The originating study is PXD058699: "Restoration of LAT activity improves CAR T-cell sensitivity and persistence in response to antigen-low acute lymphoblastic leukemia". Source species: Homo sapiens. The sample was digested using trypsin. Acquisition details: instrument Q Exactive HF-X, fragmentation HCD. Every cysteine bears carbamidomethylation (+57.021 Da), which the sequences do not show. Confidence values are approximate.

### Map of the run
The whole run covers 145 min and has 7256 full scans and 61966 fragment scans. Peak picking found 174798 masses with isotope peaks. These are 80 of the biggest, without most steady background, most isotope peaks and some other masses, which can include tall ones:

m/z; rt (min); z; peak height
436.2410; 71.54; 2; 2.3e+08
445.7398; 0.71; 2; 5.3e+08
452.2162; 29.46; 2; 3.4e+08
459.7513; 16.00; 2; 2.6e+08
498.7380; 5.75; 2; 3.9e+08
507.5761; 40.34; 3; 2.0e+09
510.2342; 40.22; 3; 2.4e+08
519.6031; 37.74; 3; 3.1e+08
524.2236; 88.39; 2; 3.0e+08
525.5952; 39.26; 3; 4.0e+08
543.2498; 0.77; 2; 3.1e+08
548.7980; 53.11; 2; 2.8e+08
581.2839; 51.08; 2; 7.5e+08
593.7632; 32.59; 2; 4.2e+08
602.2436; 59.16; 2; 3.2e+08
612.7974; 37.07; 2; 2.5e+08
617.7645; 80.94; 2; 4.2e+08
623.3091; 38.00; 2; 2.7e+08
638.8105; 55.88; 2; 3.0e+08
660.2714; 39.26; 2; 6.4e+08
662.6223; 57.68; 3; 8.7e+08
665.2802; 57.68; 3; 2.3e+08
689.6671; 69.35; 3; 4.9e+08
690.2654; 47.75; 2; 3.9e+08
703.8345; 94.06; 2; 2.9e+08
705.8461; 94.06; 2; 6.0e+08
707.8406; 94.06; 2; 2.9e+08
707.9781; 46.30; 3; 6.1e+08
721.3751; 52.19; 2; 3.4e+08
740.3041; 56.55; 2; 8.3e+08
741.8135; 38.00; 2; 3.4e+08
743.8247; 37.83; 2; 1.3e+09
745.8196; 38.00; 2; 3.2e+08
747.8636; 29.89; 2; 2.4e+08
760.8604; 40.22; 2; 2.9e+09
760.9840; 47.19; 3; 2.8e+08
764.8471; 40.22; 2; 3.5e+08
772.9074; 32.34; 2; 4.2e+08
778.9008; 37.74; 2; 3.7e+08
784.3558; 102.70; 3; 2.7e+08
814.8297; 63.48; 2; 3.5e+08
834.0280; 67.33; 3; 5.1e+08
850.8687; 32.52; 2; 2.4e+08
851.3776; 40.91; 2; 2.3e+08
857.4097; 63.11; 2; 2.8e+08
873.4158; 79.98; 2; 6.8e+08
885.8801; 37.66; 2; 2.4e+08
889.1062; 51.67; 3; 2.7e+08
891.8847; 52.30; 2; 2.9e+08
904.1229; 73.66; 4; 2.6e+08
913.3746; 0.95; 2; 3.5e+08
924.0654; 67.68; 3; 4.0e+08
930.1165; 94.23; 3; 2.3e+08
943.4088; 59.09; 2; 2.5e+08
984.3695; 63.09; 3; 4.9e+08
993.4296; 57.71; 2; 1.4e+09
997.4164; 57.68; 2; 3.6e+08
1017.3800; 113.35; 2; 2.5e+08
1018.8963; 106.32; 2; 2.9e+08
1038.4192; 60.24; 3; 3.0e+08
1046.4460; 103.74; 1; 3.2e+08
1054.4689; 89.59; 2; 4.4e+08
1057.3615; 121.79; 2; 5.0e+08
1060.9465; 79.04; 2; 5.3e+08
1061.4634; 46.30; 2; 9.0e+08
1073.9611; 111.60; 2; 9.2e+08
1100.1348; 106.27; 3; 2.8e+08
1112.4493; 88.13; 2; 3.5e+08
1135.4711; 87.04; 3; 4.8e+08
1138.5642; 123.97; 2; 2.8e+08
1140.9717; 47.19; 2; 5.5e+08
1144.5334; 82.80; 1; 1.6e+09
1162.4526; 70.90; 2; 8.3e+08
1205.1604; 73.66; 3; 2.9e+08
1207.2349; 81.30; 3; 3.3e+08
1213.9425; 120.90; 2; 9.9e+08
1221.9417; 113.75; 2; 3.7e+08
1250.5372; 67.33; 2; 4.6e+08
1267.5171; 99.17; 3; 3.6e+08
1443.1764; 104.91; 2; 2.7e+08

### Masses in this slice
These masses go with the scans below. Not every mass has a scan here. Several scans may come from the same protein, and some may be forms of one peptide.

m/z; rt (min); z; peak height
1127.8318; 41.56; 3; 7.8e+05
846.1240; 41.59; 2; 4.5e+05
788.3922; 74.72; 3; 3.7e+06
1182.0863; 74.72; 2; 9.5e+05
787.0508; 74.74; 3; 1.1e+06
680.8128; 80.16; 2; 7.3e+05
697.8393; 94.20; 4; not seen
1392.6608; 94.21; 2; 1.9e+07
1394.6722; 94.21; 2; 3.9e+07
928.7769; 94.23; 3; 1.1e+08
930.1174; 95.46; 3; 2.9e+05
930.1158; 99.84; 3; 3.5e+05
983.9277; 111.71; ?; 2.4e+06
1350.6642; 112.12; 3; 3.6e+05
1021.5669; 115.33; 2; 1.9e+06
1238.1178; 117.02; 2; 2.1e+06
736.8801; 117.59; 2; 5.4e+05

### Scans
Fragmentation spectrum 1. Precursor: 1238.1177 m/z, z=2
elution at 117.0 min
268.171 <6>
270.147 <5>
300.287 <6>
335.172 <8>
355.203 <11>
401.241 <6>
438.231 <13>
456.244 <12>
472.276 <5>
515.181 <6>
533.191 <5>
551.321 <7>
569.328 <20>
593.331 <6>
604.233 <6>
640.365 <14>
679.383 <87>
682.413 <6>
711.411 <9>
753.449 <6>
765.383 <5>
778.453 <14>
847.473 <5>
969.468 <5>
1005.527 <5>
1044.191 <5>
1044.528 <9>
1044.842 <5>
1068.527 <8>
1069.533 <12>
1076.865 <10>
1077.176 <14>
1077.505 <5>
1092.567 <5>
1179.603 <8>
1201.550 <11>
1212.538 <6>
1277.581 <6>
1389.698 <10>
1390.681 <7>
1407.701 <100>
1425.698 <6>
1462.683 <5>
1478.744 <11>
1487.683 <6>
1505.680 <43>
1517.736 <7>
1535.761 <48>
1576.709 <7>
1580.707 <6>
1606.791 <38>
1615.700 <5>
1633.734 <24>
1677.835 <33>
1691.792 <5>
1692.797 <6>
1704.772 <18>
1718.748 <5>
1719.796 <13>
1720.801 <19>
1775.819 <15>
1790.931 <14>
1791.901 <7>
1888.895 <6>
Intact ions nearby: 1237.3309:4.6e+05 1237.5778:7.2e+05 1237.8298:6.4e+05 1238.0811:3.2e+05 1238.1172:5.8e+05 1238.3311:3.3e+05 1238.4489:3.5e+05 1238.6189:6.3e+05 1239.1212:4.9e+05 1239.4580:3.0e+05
Ion assignments:
268.171	y2 +SR(+6)
355.203	y3 +S
679.383	y6 +PNL
778.453	y7 +V
1277.581	y12
1505.680	y14 +PM
1576.709	y15 +A
1633.734	y16 +G
1704.772	y17 +A
1775.819	y18 +A
1888.895	y19 +L
847.473	y8-H3PO4
1092.567	y11-H3PO4
1179.603	y12-H3PO4
1407.701	y14-H3PO4
1478.744	y15-H3PO4
1535.761	y16-H3PO4
1606.791	y17-H3PO4
1677.835	y18-H3PO4
1790.931	y19-H3PO4
456.244	b5-H2O
569.328	b6-H2O
682.413	b7-H2O
753.449	b8-H2O
401.241	SSLL internal
Match: LSVSSLLAAGAPMSSSAS(ph)VPNLSSR(+6)
Conf.: high, 85%
Next best: LSVSSLLAAGAPMSSS(ph)ASVPNLSSR(+6) (very low, 10%)
Positional isomers that this scan does not fully resolve.

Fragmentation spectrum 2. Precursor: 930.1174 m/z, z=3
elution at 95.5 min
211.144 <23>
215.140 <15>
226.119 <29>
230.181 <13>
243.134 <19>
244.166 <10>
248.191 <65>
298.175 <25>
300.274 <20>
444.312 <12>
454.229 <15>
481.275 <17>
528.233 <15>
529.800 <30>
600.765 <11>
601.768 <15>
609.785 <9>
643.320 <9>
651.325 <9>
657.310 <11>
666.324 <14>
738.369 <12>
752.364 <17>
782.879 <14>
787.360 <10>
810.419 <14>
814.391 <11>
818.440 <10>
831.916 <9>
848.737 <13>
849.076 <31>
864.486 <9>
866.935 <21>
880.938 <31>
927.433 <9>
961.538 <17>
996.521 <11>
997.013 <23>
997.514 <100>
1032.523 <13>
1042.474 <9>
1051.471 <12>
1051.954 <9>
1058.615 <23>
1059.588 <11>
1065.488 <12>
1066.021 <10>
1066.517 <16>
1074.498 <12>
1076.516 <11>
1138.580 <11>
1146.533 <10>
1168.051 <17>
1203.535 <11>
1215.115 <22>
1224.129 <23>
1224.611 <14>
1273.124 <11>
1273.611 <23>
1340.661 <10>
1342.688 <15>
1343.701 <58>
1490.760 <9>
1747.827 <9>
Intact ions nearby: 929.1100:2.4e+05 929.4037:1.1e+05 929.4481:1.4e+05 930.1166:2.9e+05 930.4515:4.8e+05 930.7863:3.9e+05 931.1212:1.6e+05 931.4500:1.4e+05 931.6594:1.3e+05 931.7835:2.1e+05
Ion assignments:
248.191	y2 +PK(+4)
444.312	y4 +PV
1343.701	y12
1490.760	y13 +F
997.514	y18++
1168.051	y21++ +SSS(ph)
1273.124	y23++ +PL
849.076	y23+++
1065.488	b20++
230.181	y2-H2O
1224.129	y23-H3PO4++
226.119	b3-H2O
1042.474	b11-H2O
298.175	PLS internal
651.325	PPATHF internal
Match: GSVPLSSS(ph)PPATHFPDETEITNPVPK(+4)
Conf.: low, 55%
Next best: GSVPLS(ph)SSPPATHFPDETEITNPVPK(+4) (very low, 20%); GSVPLSS(ph)SPPATHFPDETEITNPVPK(+4) (very low, 10%)
Positional isomers that this scan does not fully resolve.

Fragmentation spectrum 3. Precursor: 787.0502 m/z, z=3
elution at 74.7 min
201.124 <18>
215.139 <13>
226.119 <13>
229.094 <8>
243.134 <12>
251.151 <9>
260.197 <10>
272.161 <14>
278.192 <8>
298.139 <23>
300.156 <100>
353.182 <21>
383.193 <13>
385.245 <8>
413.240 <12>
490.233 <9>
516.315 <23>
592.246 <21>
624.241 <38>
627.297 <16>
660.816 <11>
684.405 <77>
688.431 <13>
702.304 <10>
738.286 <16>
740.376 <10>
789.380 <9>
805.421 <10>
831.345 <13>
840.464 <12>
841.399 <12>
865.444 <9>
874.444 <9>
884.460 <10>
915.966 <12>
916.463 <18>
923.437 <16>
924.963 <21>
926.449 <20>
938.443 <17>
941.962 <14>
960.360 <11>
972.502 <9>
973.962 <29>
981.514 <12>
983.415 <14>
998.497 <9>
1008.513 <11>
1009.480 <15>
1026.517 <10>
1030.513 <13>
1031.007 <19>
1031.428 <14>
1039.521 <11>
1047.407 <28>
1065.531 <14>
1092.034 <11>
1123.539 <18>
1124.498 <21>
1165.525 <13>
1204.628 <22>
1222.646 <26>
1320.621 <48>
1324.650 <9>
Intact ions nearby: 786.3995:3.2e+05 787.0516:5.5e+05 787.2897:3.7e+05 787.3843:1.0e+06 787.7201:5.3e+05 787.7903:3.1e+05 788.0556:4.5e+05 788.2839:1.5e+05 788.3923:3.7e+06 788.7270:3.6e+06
Ion assignments:
260.197	y2 +IK
516.315	y5 +GAQ
684.405	y7 +PA
938.443	y9 +SS(ph)
1124.498	y11 +AD
1320.621	y13 +PV
660.816	y13++
923.437	y17++
973.962	y18++ +T
1030.513	y19++ +L
1123.539	y21++ +GE
300.156	b3 +LGE
413.240	b4 +L
789.380	b7 +TM(ox)Q
1039.521	b9 +LH
840.464	y9-H3PO4
1026.517	y11-H3PO4
1222.646	y13-H3PO4
841.399	y16-NH3++
874.444	y17-H3PO4++
924.963	y18-H3PO4++
941.962	y18-CH4SO++
981.514	y19-H3PO4++
998.497	y19-CH4SO++
884.460	b8-H2O
272.161	a3
385.245	a4
215.139	LT internal
226.119	PAG internal
243.134	EL internal
251.151	LH internal
383.193	PVAD internal
490.233	LTM(ox)Q internal
1031.007	y19++ isotope
Match: LGELTM(ox)QLHPVADSS(ph)PAGAQIK
Conf.: moderate, 75%
Next best: LGELTM(ox)QLHPVADS(ph)SPAGAQIK (very low, 25%)
Positional isomers that this scan does not fully resolve.

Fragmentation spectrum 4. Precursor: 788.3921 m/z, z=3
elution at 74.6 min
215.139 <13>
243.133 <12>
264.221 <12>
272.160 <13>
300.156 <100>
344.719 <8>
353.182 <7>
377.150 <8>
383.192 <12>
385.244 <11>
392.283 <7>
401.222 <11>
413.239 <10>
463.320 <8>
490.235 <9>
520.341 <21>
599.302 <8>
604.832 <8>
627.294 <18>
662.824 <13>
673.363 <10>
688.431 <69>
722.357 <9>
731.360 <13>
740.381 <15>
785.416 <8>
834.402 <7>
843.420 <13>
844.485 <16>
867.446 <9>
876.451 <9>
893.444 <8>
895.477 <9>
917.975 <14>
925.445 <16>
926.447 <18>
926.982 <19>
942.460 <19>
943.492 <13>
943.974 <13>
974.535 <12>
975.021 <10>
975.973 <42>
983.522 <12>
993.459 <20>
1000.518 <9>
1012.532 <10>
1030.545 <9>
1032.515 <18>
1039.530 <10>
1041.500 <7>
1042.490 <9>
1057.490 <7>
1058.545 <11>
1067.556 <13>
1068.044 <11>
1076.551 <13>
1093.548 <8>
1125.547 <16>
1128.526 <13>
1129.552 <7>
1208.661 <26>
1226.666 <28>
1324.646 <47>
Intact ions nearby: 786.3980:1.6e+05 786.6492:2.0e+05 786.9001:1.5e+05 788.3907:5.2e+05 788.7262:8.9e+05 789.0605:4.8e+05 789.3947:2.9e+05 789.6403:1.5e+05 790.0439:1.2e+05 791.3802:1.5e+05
Ion assignments:
264.221	y2 +IK(+4)
392.283	y3 +Q
463.320	y4 +A
520.341	y5 +G
688.431	y7 +PA
344.719	y7++
942.460	y9 +SS(ph)
1057.490	y10 +D
1128.526	y11 +A
1324.646	y13 +PV
662.824	y13++
731.360	y14++ +H
925.445	y17++ +M(ox)QL
975.973	y18++ +T
1032.515	y19++ +L
1125.547	y21++ +GE
300.156	b3 +LGE
413.239	b4 +L
1039.530	b9
844.485	y9-H3PO4
1030.545	y11-H3PO4
1226.666	y13-H3PO4
722.357	y14-H2O++
843.420	y16-NH3++
876.451	y17-H3PO4++
893.444	y17-CH4SO++
926.982	y18-H3PO4++
943.974	y18-CH4SO++
983.522	y19-H3PO4++
1000.518	y19-CH4SO++
1076.551	y21-H3PO4++
1093.548	y21-CH4SO++
272.160	a3
385.244	a4
215.139	LT internal
243.133	EL internal
377.150	TM(ox)Q internal
383.192	PVAD internal
490.235	LTM(ox)Q internal
Match: LGELTM(ox)QLHPVADSS(ph)PAGAQIK(+4)
Conf.: moderate, 75%
Next best: LGELTM(ox)QLHPVADS(ph)SPAGAQIK(+4) (very low, 20%)
Positional isomers that this scan does not fully resolve.

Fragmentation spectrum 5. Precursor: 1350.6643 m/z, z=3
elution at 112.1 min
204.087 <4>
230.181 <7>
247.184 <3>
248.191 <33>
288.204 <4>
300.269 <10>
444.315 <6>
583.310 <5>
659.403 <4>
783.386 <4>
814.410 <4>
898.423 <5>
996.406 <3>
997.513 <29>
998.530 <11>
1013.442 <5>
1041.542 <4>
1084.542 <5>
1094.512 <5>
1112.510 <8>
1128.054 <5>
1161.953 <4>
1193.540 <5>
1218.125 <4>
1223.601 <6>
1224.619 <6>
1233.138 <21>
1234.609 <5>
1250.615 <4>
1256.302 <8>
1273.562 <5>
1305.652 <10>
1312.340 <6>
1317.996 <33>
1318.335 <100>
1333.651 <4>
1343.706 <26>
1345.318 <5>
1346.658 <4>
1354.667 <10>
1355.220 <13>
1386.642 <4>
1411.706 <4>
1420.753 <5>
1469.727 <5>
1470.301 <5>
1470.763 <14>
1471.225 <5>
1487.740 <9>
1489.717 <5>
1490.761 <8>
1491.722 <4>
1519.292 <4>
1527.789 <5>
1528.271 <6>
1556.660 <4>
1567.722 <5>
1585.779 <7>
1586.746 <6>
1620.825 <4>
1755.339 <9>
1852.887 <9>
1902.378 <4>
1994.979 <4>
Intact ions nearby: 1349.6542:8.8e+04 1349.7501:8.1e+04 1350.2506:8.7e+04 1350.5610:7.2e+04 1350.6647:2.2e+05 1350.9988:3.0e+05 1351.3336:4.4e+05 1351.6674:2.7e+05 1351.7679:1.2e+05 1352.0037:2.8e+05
Ion assignments:
248.191	y2 +PK(+4)
444.315	y4 +PV
659.403	y6 +TN
1343.706	y12
1490.761	y13 +F
814.410	y14++ +H
997.513	y18++
1084.542	y20++ +SS
1128.054	y21++ +S
1233.138	y23++ +PL
1354.667	y26++ +GSV
1420.753	y27++ +K(+4)
1470.301	y28++ +V
1527.789	y29++ +D
1620.825	y31++ +AD
996.406	b9
898.423	b17++
230.181	y2-H2O
1224.619	y23-NH3++
1519.292	y29-NH3++
583.310	b6-H3PO4
783.386	b8-H3PO4
1013.442	b10-H3PO4
1112.510	b11-H3PO4
1487.740	b15-H3PO4
1567.722	b15-H2O
1852.887	b36-H3PO4++
1317.996	prec-H3PO4+++
1318.335	prec-H3PO4+++ isotope
Match: SVVS(ph)DLEADDVK(+4)GSVPLSSSPPATHFPDETEITNPVPK(+4)
Conf.: low, 50%
Next best: S(ph)VVSDLEADDVK(+4)GSVPLSSSPPATHFPDETEITNPVPK(+4) (low, 40%)
Positional isomers that this scan does not fully resolve.

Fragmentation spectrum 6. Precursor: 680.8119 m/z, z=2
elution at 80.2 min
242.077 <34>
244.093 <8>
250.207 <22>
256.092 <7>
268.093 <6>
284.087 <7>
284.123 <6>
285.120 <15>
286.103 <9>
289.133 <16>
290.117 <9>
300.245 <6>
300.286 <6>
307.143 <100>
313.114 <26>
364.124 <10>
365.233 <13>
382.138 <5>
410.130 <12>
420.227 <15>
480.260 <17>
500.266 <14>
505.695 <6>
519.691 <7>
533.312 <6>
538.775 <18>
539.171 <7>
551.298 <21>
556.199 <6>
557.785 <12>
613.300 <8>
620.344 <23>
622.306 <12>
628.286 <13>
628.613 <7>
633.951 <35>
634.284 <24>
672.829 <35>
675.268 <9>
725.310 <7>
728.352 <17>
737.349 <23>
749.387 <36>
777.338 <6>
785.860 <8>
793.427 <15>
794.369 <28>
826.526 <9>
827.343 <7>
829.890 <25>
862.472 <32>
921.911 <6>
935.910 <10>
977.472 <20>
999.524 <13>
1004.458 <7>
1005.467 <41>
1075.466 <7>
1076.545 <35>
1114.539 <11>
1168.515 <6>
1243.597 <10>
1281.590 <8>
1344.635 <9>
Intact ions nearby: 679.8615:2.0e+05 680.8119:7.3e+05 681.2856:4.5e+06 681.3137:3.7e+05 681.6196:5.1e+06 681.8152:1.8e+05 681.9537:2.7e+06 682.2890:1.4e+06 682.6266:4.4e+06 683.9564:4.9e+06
Ion assignments:
250.207	y2 +VK(+4)
365.233	y3 +D
480.260	y4 +D
551.298	y5 +A
793.427	y7 +LE
1075.466	y9 +S(ph)D
977.472	y9-H3PO4
1076.545	y10-H3PO4
538.775	y10-H3PO4++
628.286	y11-H2O++
Match: SVVS(ph)DLEADDVK(+4)
Conf.: very high, 99%

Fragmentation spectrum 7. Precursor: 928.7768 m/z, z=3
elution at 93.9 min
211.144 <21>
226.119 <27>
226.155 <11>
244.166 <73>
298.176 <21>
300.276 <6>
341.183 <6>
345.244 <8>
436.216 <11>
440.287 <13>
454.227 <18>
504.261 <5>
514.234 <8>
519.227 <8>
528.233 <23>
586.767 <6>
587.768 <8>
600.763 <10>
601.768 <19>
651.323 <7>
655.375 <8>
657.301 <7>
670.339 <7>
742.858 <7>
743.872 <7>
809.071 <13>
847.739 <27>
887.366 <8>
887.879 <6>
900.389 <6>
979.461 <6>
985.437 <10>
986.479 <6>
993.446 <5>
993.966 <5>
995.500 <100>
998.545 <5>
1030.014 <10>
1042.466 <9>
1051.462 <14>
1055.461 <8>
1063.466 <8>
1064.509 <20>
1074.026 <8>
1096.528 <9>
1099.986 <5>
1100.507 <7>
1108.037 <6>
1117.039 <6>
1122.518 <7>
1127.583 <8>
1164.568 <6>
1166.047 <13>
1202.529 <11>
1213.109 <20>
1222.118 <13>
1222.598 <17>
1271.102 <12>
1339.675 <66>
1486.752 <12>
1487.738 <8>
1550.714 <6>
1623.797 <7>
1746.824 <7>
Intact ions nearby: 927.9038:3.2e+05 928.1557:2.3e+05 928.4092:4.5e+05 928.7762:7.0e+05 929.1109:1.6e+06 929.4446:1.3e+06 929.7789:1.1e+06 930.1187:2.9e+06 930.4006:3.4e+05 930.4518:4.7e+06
Ion assignments:
244.166	y2 +PK
440.287	y4 +PV
655.375	y6 +TN
998.545	y9 +TEI
1127.583	y10 +E
1339.675	y12 +PD
670.339	y12++
1486.752	y13 +F
743.872	y13++
1623.797	y14 +H
995.500	y18++
1122.518	y20++ +SS(ph)
1166.047	y21++ +S
847.739	y23+++ +PL
341.183	b4
1271.102	b24++
226.155	y2-H2O
986.479	y18-H2O++
1030.014	y19-H3PO4++
1117.039	y21-H3PO4++
1222.118	y23-H3PO4++
226.119	b3-H2O
1042.466	b11-H2O
211.144	PL internal
298.176	PLS internal
504.261	PPATH internal
651.323	PPATHF internal
Match: GSVPLSSS(ph)PPATHFPDETEITNPVPK
Conf.: high, 95%

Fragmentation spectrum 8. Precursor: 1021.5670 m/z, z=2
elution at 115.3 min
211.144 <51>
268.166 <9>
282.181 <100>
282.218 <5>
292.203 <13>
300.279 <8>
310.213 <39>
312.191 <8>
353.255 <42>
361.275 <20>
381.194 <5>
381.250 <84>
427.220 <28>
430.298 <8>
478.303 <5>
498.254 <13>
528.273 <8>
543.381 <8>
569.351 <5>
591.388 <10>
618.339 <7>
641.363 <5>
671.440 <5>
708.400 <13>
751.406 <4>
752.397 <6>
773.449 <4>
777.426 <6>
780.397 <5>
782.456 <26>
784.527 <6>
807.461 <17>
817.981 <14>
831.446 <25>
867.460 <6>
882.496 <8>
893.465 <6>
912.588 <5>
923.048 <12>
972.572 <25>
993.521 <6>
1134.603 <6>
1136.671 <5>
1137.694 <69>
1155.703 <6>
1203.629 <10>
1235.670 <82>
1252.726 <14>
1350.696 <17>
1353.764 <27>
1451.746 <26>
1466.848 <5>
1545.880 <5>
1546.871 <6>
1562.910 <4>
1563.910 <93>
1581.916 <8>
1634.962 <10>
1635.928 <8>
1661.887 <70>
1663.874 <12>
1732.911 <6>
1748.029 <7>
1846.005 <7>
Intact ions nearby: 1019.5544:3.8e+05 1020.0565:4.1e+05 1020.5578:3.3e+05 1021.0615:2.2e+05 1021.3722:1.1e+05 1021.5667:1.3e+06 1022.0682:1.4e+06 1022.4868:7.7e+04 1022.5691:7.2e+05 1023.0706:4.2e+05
Ion assignments:
361.275	y3 +PLK(+4)
528.273	y4 +S(ph)
641.363	y5 +L
882.496	y7 +LQ
1235.670	y10 +PQQ
618.339	y10++
1350.696	y11 +D
1451.746	y12 +T
1661.887	y14 +PI
831.446	y14++
1732.911	y15 +A
1846.005	y16 +L
310.213	b3 +VPL
381.250	b4 +A
478.303	b5 +P
591.388	b6 +I
807.461	b8 +TD
430.298	y4-H3PO4
543.381	y5-H3PO4
671.440	y6-H3PO4
751.406	y6-H2O
752.397	y6-NH3
784.527	y7-H3PO4
912.588	y8-H3PO4
1137.694	y10-H3PO4
569.351	y10-H3PO4++
1252.726	y11-H3PO4
1353.764	y12-H3PO4
1466.848	y13-H3PO4
1563.910	y14-H3PO4
782.456	y14-H3PO4++
817.981	y15-H3PO4++
1748.029	y16-H3PO4
923.048	y17-H3PO4++
292.203	b3-H2O
282.218	a3
353.255	a4
972.572	prec-H3PO4++
211.144	PL internal
282.181	PLA internal
312.191	PIT internal
427.220	PITD internal
708.400	PQQLQL internal
Match: VPLAPITDPQQLQLS(ph)PLK(+4)
Conf.: very high, 99%

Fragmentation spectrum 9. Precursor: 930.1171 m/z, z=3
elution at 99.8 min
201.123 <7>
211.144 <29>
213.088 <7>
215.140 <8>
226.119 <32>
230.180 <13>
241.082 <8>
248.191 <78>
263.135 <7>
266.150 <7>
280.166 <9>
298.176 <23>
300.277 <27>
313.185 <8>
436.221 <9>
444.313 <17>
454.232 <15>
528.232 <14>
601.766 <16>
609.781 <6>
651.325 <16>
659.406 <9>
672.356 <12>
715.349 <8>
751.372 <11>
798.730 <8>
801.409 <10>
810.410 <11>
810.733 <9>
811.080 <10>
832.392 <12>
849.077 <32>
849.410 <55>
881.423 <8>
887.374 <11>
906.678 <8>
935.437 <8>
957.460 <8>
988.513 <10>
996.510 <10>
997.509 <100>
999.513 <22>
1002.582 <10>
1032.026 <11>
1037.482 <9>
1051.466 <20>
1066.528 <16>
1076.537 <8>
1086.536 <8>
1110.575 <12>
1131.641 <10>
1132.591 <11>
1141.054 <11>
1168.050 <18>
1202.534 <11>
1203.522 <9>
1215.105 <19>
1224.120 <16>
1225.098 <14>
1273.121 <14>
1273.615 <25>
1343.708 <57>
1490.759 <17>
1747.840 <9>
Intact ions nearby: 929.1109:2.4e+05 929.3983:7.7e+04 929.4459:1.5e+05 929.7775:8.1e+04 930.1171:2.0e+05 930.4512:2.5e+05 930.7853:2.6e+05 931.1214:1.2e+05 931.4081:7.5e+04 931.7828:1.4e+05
Relative to scan 7, this peptide measures about 4.02 Da heavier. Moved by the same mass: that scan's y2 to 248.191, y4 to 444.313, y6 to 659.406, y9 to 1002.582, y12 to 1343.708.
Ion assignments:
248.191	y2 +PK(+4)
444.313	y4 +PV
659.406	y6 +TN
1002.582	y9 +TEI
1343.708	y12 +PDE
672.356	y12++
997.509	y18++
1168.050	y21++ +SSS(ph)
1273.121	y23++ +PL
849.077	y23+++
230.180	y2-H2O
988.513	y18-H2O++
1032.026	y19-H3PO4++
1224.120	y23-H3PO4++
226.119	b3-H2O
266.150	PPA internal
280.166	PLS-H2O internal
298.176	PLS internal
651.325	PPATHF internal
849.410	y23+++ isotope
1273.615	y23++ isotope
Match: GSVPLSSS(ph)PPATHFPDETEITNPVPK(+4)
Conf.: moderate, 80%
Next best: GSVPLSSSPPAT(ph)HFPDETEITNPVPK(+4) (very low, 5%)
Positional isomers that this scan does not fully resolve.

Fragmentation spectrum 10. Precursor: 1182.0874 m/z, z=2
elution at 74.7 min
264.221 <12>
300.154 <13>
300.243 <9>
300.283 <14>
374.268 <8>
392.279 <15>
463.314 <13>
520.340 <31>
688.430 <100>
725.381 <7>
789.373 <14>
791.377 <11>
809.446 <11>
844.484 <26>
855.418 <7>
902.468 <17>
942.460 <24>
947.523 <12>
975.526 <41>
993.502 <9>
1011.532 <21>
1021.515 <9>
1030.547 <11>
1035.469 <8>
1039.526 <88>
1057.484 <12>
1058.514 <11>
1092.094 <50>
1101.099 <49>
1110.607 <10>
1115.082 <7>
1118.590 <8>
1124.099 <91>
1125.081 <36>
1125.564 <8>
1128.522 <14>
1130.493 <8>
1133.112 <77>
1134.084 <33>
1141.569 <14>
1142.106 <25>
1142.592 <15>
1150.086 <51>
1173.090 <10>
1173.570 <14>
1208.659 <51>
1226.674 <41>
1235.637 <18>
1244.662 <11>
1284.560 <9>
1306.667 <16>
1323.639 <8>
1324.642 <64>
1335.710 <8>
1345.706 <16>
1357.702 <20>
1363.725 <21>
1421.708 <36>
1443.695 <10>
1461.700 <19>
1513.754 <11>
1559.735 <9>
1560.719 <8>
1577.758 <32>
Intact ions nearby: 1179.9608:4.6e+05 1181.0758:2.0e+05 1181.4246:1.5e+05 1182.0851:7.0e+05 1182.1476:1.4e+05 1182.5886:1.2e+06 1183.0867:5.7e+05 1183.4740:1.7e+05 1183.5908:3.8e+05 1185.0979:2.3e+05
Ion assignments:
264.221	y2 +IK(+4)
392.279	y3 +Q
463.314	y4 +A
520.340	y5 +G
688.430	y7 +PA
855.418	y8 +S(ph)
942.460	y9 +S
1057.484	y10 +D
1128.522	y11 +A
1324.642	y13 +PV
1461.700	y14 +H
300.154	b3 +LGE
789.373	b7
902.468	b8 +L
1039.526	b9 +H
1235.637	b11 +PV
1306.667	b12 +A
1421.708	b13 +D
374.268	y3-H2O
844.484	y9-H3PO4
1030.547	y11-H3PO4
1226.674	y13-H3PO4
1363.725	y14-H3PO4
1443.695	y14-H2O
725.381	b7-CH4SO
975.526	b9-CH4SO
1021.515	b9-H2O
1357.702	b13-CH4SO
1577.758	b15-H3PO4
1011.532	a9
1133.112	prec-H3PO4++
1150.086	prec-CH4SO++
1173.090	prec-H2O++
1173.570	prec-NH3++
Match: LGELTM(ox)QLHPVADSS(ph)PAGAQIK(+4)
Conf.: high, 95%

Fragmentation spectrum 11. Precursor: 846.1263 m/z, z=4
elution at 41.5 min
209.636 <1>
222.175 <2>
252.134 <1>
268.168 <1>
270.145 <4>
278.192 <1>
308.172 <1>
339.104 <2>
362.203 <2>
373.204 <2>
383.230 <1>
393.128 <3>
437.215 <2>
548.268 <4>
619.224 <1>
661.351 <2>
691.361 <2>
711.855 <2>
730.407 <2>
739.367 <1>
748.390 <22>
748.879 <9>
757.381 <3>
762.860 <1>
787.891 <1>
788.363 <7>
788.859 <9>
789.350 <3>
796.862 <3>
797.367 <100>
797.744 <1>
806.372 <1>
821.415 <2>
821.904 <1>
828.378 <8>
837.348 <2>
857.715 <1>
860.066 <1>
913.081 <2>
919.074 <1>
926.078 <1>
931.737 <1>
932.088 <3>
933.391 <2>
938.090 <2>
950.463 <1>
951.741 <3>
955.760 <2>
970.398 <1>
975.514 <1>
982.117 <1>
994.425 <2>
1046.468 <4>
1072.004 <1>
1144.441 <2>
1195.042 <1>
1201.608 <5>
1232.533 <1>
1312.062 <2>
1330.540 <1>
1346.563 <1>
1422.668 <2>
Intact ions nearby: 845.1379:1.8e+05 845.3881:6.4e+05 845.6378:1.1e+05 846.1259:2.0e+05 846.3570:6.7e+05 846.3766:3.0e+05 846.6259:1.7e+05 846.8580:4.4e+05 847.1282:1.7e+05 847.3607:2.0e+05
Ion assignments:
222.175	y2 +AK(+4)
691.361	y6
1422.668	y12
711.855	y12++
821.415	y14++ +SK(+4)
950.463	y16++ +EE
1072.004	y18++ +NE
1046.468	y9-H2O
270.145	b3-H3PO4
383.230	b4-H3PO4
Match: VS(ph)TLAGPSSDDENEEESK(+4)PEK(+4)EDEPQEDAK(+4)
Conf.: very low, 30%
Next best: VSTLAGPS(ph)SDDENEEESK(+4)PEK(+4)EDEPQEDAK(+4) (very low, 20%); VSTLAGPSS(ph)DDENEEESK(+4)PEK(+4)EDEPQEDAK(+4) (very low, 20%); VST(ph)LAGPSSDDENEEESK(+4)PEK(+4)EDEPQEDAK(+4) (very low, 15%)
Positional isomers that this scan does not fully resolve.

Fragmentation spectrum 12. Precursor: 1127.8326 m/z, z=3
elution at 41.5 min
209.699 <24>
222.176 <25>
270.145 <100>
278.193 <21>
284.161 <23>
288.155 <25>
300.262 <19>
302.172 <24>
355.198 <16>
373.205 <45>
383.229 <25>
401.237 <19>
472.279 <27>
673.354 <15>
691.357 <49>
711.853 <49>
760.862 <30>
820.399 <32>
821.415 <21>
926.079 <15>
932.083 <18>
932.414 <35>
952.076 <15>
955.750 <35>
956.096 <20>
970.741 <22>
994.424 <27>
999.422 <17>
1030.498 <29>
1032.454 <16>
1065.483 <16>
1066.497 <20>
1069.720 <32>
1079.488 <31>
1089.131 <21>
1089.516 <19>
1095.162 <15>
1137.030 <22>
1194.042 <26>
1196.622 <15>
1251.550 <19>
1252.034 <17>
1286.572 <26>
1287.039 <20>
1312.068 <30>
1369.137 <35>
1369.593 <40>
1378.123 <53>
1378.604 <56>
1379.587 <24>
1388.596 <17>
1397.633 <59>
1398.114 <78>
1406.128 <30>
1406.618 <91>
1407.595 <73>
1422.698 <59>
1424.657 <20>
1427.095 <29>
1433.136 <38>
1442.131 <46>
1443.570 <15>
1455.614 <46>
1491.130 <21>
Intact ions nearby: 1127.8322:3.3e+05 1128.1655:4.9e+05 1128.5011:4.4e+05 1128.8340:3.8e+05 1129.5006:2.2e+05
Ion assignments:
222.176	y2 +AK(+4)
691.357	y6
820.399	y7 +E
1422.698	y12
711.853	y12++
821.415	y14++ +SK(+4)
1194.042	y20++
1251.550	y21++ +D
1427.095	y24++ +PS(ph)S
1455.614	y25++ +G
1491.130	y26++ +A
288.155	b3 +VST
401.237	b4 +L
472.279	b5 +A
673.354	y6-H2O
1286.572	y22-NH3++
1378.123	y24-H3PO4++
1406.618	y25-H3PO4++
1442.131	y26-H3PO4++
270.145	b3-H2O
383.229	b4-H2O
1095.162	prec-H3PO4+++
284.161	STL-H2O internal
302.172	STL internal
Match: VSTLAGPS(ph)SDDENEEESK(+4)PEK(+4)EDEPQEDAK(+4)
Conf.: low, 50%
Next best: VSTLAGPSS(ph)DDENEEESK(+4)PEK(+4)EDEPQEDAK(+4) (low, 40%)
Positional isomers that this scan does not fully resolve.

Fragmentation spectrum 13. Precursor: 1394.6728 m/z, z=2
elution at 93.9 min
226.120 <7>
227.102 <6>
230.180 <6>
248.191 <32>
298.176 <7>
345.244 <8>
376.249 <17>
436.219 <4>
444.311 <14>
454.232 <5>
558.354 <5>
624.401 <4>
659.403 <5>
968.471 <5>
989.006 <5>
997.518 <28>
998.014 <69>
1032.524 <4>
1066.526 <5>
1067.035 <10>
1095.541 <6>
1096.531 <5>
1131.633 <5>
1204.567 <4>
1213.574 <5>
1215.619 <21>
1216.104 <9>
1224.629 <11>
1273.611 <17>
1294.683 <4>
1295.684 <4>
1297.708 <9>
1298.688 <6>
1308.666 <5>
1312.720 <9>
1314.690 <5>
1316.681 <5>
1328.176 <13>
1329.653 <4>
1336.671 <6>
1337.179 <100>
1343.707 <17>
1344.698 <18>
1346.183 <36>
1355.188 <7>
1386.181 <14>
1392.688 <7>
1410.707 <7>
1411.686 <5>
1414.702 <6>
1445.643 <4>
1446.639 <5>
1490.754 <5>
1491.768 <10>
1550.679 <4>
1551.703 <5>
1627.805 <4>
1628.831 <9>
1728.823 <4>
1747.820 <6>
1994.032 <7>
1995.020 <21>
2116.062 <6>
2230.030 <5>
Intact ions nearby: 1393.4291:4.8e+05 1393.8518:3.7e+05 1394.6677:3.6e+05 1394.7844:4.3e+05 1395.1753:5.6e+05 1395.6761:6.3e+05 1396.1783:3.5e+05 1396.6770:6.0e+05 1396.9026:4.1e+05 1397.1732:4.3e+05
Ion assignments:
248.191	y2 +PK(+4)
444.311	y4 +PV
558.354	y5 +N
659.403	y6 +T
1131.633	y10
1343.707	y12 +PD
1490.754	y13 +F
1627.805	y14 +H
1994.032	y18
997.518	y18++
1445.643	b14
230.180	y2-H2O
989.006	y18-NH3++
2230.030	y20-H2O
226.120	b3-H2O
1386.181	prec-NH3++
298.176	PLS internal
1446.639	b14 isotope
Match: GSVPLSSS(ph)PPATHFPDETEITNPVPK(+4)
Conf.: low, 50%
Next best: GS(ph)VPLSSSPPATHFPDETEITNPVPK(+4) (very low, 15%); GSVPLS(ph)SSPPATHFPDETEITNPVPK(+4) (very low, 15%); GSVPLSS(ph)SPPATHFPDETEITNPVPK(+4) (very low, 10%)
Positional isomers that this scan does not fully resolve.

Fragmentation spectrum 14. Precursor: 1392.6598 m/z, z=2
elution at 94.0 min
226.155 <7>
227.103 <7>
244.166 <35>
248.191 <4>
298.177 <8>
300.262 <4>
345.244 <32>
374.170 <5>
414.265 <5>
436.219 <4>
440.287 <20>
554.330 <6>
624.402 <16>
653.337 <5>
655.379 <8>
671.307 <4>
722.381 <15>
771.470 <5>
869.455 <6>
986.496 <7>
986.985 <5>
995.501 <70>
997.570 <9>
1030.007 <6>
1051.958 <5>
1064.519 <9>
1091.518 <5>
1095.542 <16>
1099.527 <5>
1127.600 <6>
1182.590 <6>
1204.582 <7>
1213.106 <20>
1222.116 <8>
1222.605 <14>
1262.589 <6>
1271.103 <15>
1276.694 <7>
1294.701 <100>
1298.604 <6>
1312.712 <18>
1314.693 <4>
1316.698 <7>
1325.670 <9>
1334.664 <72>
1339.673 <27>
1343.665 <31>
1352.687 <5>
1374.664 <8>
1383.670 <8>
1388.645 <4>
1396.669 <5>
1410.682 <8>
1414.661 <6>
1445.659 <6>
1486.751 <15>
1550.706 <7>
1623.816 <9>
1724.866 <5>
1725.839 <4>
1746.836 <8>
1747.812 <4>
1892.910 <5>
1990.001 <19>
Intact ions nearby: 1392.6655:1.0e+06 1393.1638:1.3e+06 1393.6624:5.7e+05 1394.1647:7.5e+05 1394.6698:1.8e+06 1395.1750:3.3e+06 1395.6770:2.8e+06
Same neutral mass as scan 7, in a different charge state and at about the same time. The peaks in common include scan 7's y2, y4, y6, y10, y12, y13, y14 and y18++.
Ion assignments:
244.166	y2 +PK
440.287	y4 +PV
554.330	y5 +N
655.379	y6 +T
1127.600	y10
1339.673	y12 +PD
1486.751	y13 +F
1623.816	y14 +H
1724.866	y15 +T
1892.910	y17 +PA
1990.001	y18 +P
995.501	y18++
1445.659	b14
1271.103	b24++
226.155	y2-H2O
986.496	y18-H2O++
986.985	y18-NH3++
1030.007	y19-H3PO4++
1222.116	b24-H3PO4++
1262.589	b24-NH3++
1343.665	prec-H3PO4++
1383.670	prec-H2O++
298.177	PLS internal
Match: GSVPLSSS(ph)PPATHFPDETEITNPVPK
Conf.: high, 85%

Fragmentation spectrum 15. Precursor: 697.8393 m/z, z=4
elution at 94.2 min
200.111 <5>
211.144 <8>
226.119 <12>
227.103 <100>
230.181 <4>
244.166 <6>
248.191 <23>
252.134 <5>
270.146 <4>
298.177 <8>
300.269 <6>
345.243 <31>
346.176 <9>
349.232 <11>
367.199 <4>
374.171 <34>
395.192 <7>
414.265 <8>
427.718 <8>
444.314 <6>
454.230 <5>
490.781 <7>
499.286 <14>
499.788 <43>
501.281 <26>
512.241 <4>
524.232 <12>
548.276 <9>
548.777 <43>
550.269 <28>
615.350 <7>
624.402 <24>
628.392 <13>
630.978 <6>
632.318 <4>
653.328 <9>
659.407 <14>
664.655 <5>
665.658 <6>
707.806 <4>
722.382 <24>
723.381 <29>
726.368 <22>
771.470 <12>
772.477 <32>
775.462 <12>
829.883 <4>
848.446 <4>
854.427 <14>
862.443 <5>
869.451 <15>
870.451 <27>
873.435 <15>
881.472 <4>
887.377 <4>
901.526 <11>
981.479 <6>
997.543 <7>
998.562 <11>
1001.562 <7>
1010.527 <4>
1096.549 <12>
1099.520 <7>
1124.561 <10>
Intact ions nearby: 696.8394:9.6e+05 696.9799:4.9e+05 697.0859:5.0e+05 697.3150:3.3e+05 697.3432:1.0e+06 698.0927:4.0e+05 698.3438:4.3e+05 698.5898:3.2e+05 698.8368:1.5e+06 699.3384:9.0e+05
Ion assignments:
248.191	y2 +PK(+4)
444.314	y4 +PV
659.407	y6 +TN
772.477	y7 +I
901.526	y8 +E
230.181	y2-H2O
226.119	b3-H2O
Match: GSVPLSSS(ph)PPATHFPDETEITNPVPK(+4)
Conf.: very low, 30%
Next best: GSVPLSS(ph)SPPATHFPDETEITNPVPK(+4) (very low, 10%); GSVPLS(ph)SSPPATHFPDETEITNPVPK(+4) (very low, 10%)
Positional isomers that this scan does not fully resolve.

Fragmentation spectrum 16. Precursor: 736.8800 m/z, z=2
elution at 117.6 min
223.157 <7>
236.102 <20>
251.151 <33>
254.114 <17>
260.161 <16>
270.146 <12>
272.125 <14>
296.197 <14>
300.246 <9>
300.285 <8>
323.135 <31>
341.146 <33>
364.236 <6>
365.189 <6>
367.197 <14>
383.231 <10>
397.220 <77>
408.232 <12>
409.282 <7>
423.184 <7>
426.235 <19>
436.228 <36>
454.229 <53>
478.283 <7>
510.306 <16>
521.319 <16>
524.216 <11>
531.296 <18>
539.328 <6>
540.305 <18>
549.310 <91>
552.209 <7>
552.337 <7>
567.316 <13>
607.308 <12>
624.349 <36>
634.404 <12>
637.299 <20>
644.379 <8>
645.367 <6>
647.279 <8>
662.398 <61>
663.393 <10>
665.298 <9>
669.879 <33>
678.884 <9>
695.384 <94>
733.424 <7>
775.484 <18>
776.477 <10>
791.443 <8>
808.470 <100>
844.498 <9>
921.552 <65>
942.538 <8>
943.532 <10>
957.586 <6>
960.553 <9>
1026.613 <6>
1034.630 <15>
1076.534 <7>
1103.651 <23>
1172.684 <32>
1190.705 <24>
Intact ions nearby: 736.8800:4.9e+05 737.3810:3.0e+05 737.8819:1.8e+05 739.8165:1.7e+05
Ion assignments:
260.161	y2 +LQ
397.220	y3 +H
510.306	y4 +L
624.349	y5 +N
695.384	y6 +A
808.470	y7 +I
921.552	y8 +L
1034.630	y9 +L
272.125	b3 +SPS
552.209	b5 +S(ph)L
665.298	b6 +L
1076.534	b10
607.308	b11++ +H
791.443	y7-NH3
1103.651	y10-H3PO4
552.337	y10-H3PO4++
644.379	y12-H3PO4++
254.114	b3-H2O
341.146	b4-H3PO4
454.229	b5-H3PO4
567.316	b6-H3PO4
647.279	b6-H2O
524.216	a5
637.299	a6
223.157	LH-CO internal
251.151	LH internal
364.236	LHL internal
436.228	ANLH internal
Match: SPSS(ph)LLIANLHLQ
Conf.: high, 95%

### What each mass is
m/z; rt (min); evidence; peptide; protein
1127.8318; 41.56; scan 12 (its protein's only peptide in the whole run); VSTLAGPS(ph)SDDENEEESK(+4)PEK(+4)EDEPQEDAK(+4) (site uncertain); HECTD1 (rests on one peptide)
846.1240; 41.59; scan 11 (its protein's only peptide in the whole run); VS(ph)TLAGPSSDDENEEESK(+4)PEK(+4)EDEPQEDAK(+4) (site uncertain); HECTD1 (rests on one peptide)
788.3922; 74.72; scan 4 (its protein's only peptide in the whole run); LGELTM(ox)QLHPVADSS(ph)PAGAQIK(+4) (site uncertain); BACC1 (rests on one peptide)
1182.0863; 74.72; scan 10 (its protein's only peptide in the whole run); LGELTM(ox)QLHPVADSS(ph)PAGAQIK(+4); BACC1 (rests on one peptide)
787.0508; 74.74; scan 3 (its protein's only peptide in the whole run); LGELTM(ox)QLHPVADSS(ph)PAGAQIK (site uncertain); BACC1 (rests on one peptide)
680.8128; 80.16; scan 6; SVVS(ph)DLEADDVK(+4); TOP2A
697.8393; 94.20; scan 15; GSVPLSSS(ph)PPATHFPDETEITNPVPK(+4) (only a guess); TOP2A, if the peptide is right
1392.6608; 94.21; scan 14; GSVPLSSS(ph)PPATHFPDETEITNPVPK; TOP2A
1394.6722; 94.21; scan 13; GSVPLSSS(ph)PPATHFPDETEITNPVPK(+4) (site uncertain); TOP2A
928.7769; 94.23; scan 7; GSVPLSSS(ph)PPATHFPDETEITNPVPK; TOP2A
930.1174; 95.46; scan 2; GSVPLSSS(ph)PPATHFPDETEITNPVPK(+4) (site uncertain); TOP2A
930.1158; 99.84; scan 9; GSVPLSSS(ph)PPATHFPDETEITNPVPK(+4) (site uncertain); TOP2A
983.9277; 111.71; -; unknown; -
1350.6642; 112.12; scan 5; SVVS(ph)DLEADDVK(+4)GSVPLSSSPPATHFPDETEITNPVPK(+4) (site uncertain); TOP2A
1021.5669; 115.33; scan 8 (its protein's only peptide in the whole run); VPLAPITDPQQLQLS(ph)PLK(+4); RRM2 (rests on one peptide)
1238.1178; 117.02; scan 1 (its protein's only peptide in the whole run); LSVSSLLAAGAPMSSSAS(ph)VPNLSSR(+6) (site uncertain); HECTD1 (rests on one peptide)
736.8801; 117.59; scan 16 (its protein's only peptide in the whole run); SPSS(ph)LLIANLHLQ; FAM91A1 (rests on one peptide)

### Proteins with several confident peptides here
- Scans 1, 11 and 12: 2 peptides of E3 ubiquitin-protein ligase HECTD1 (HECTD1, Q9ULT8). These scans cover residues 624-653 and 1516-1540 of its 2610 residues.
- Scans 2, 5, 6, 7, 9, 13 and 14: 3 peptides of DNA topoisomerase 2-alpha (TOP2A, P11388). These scans cover residues 1374-1411 of its 1531 residues. Scan 15 may belong here too.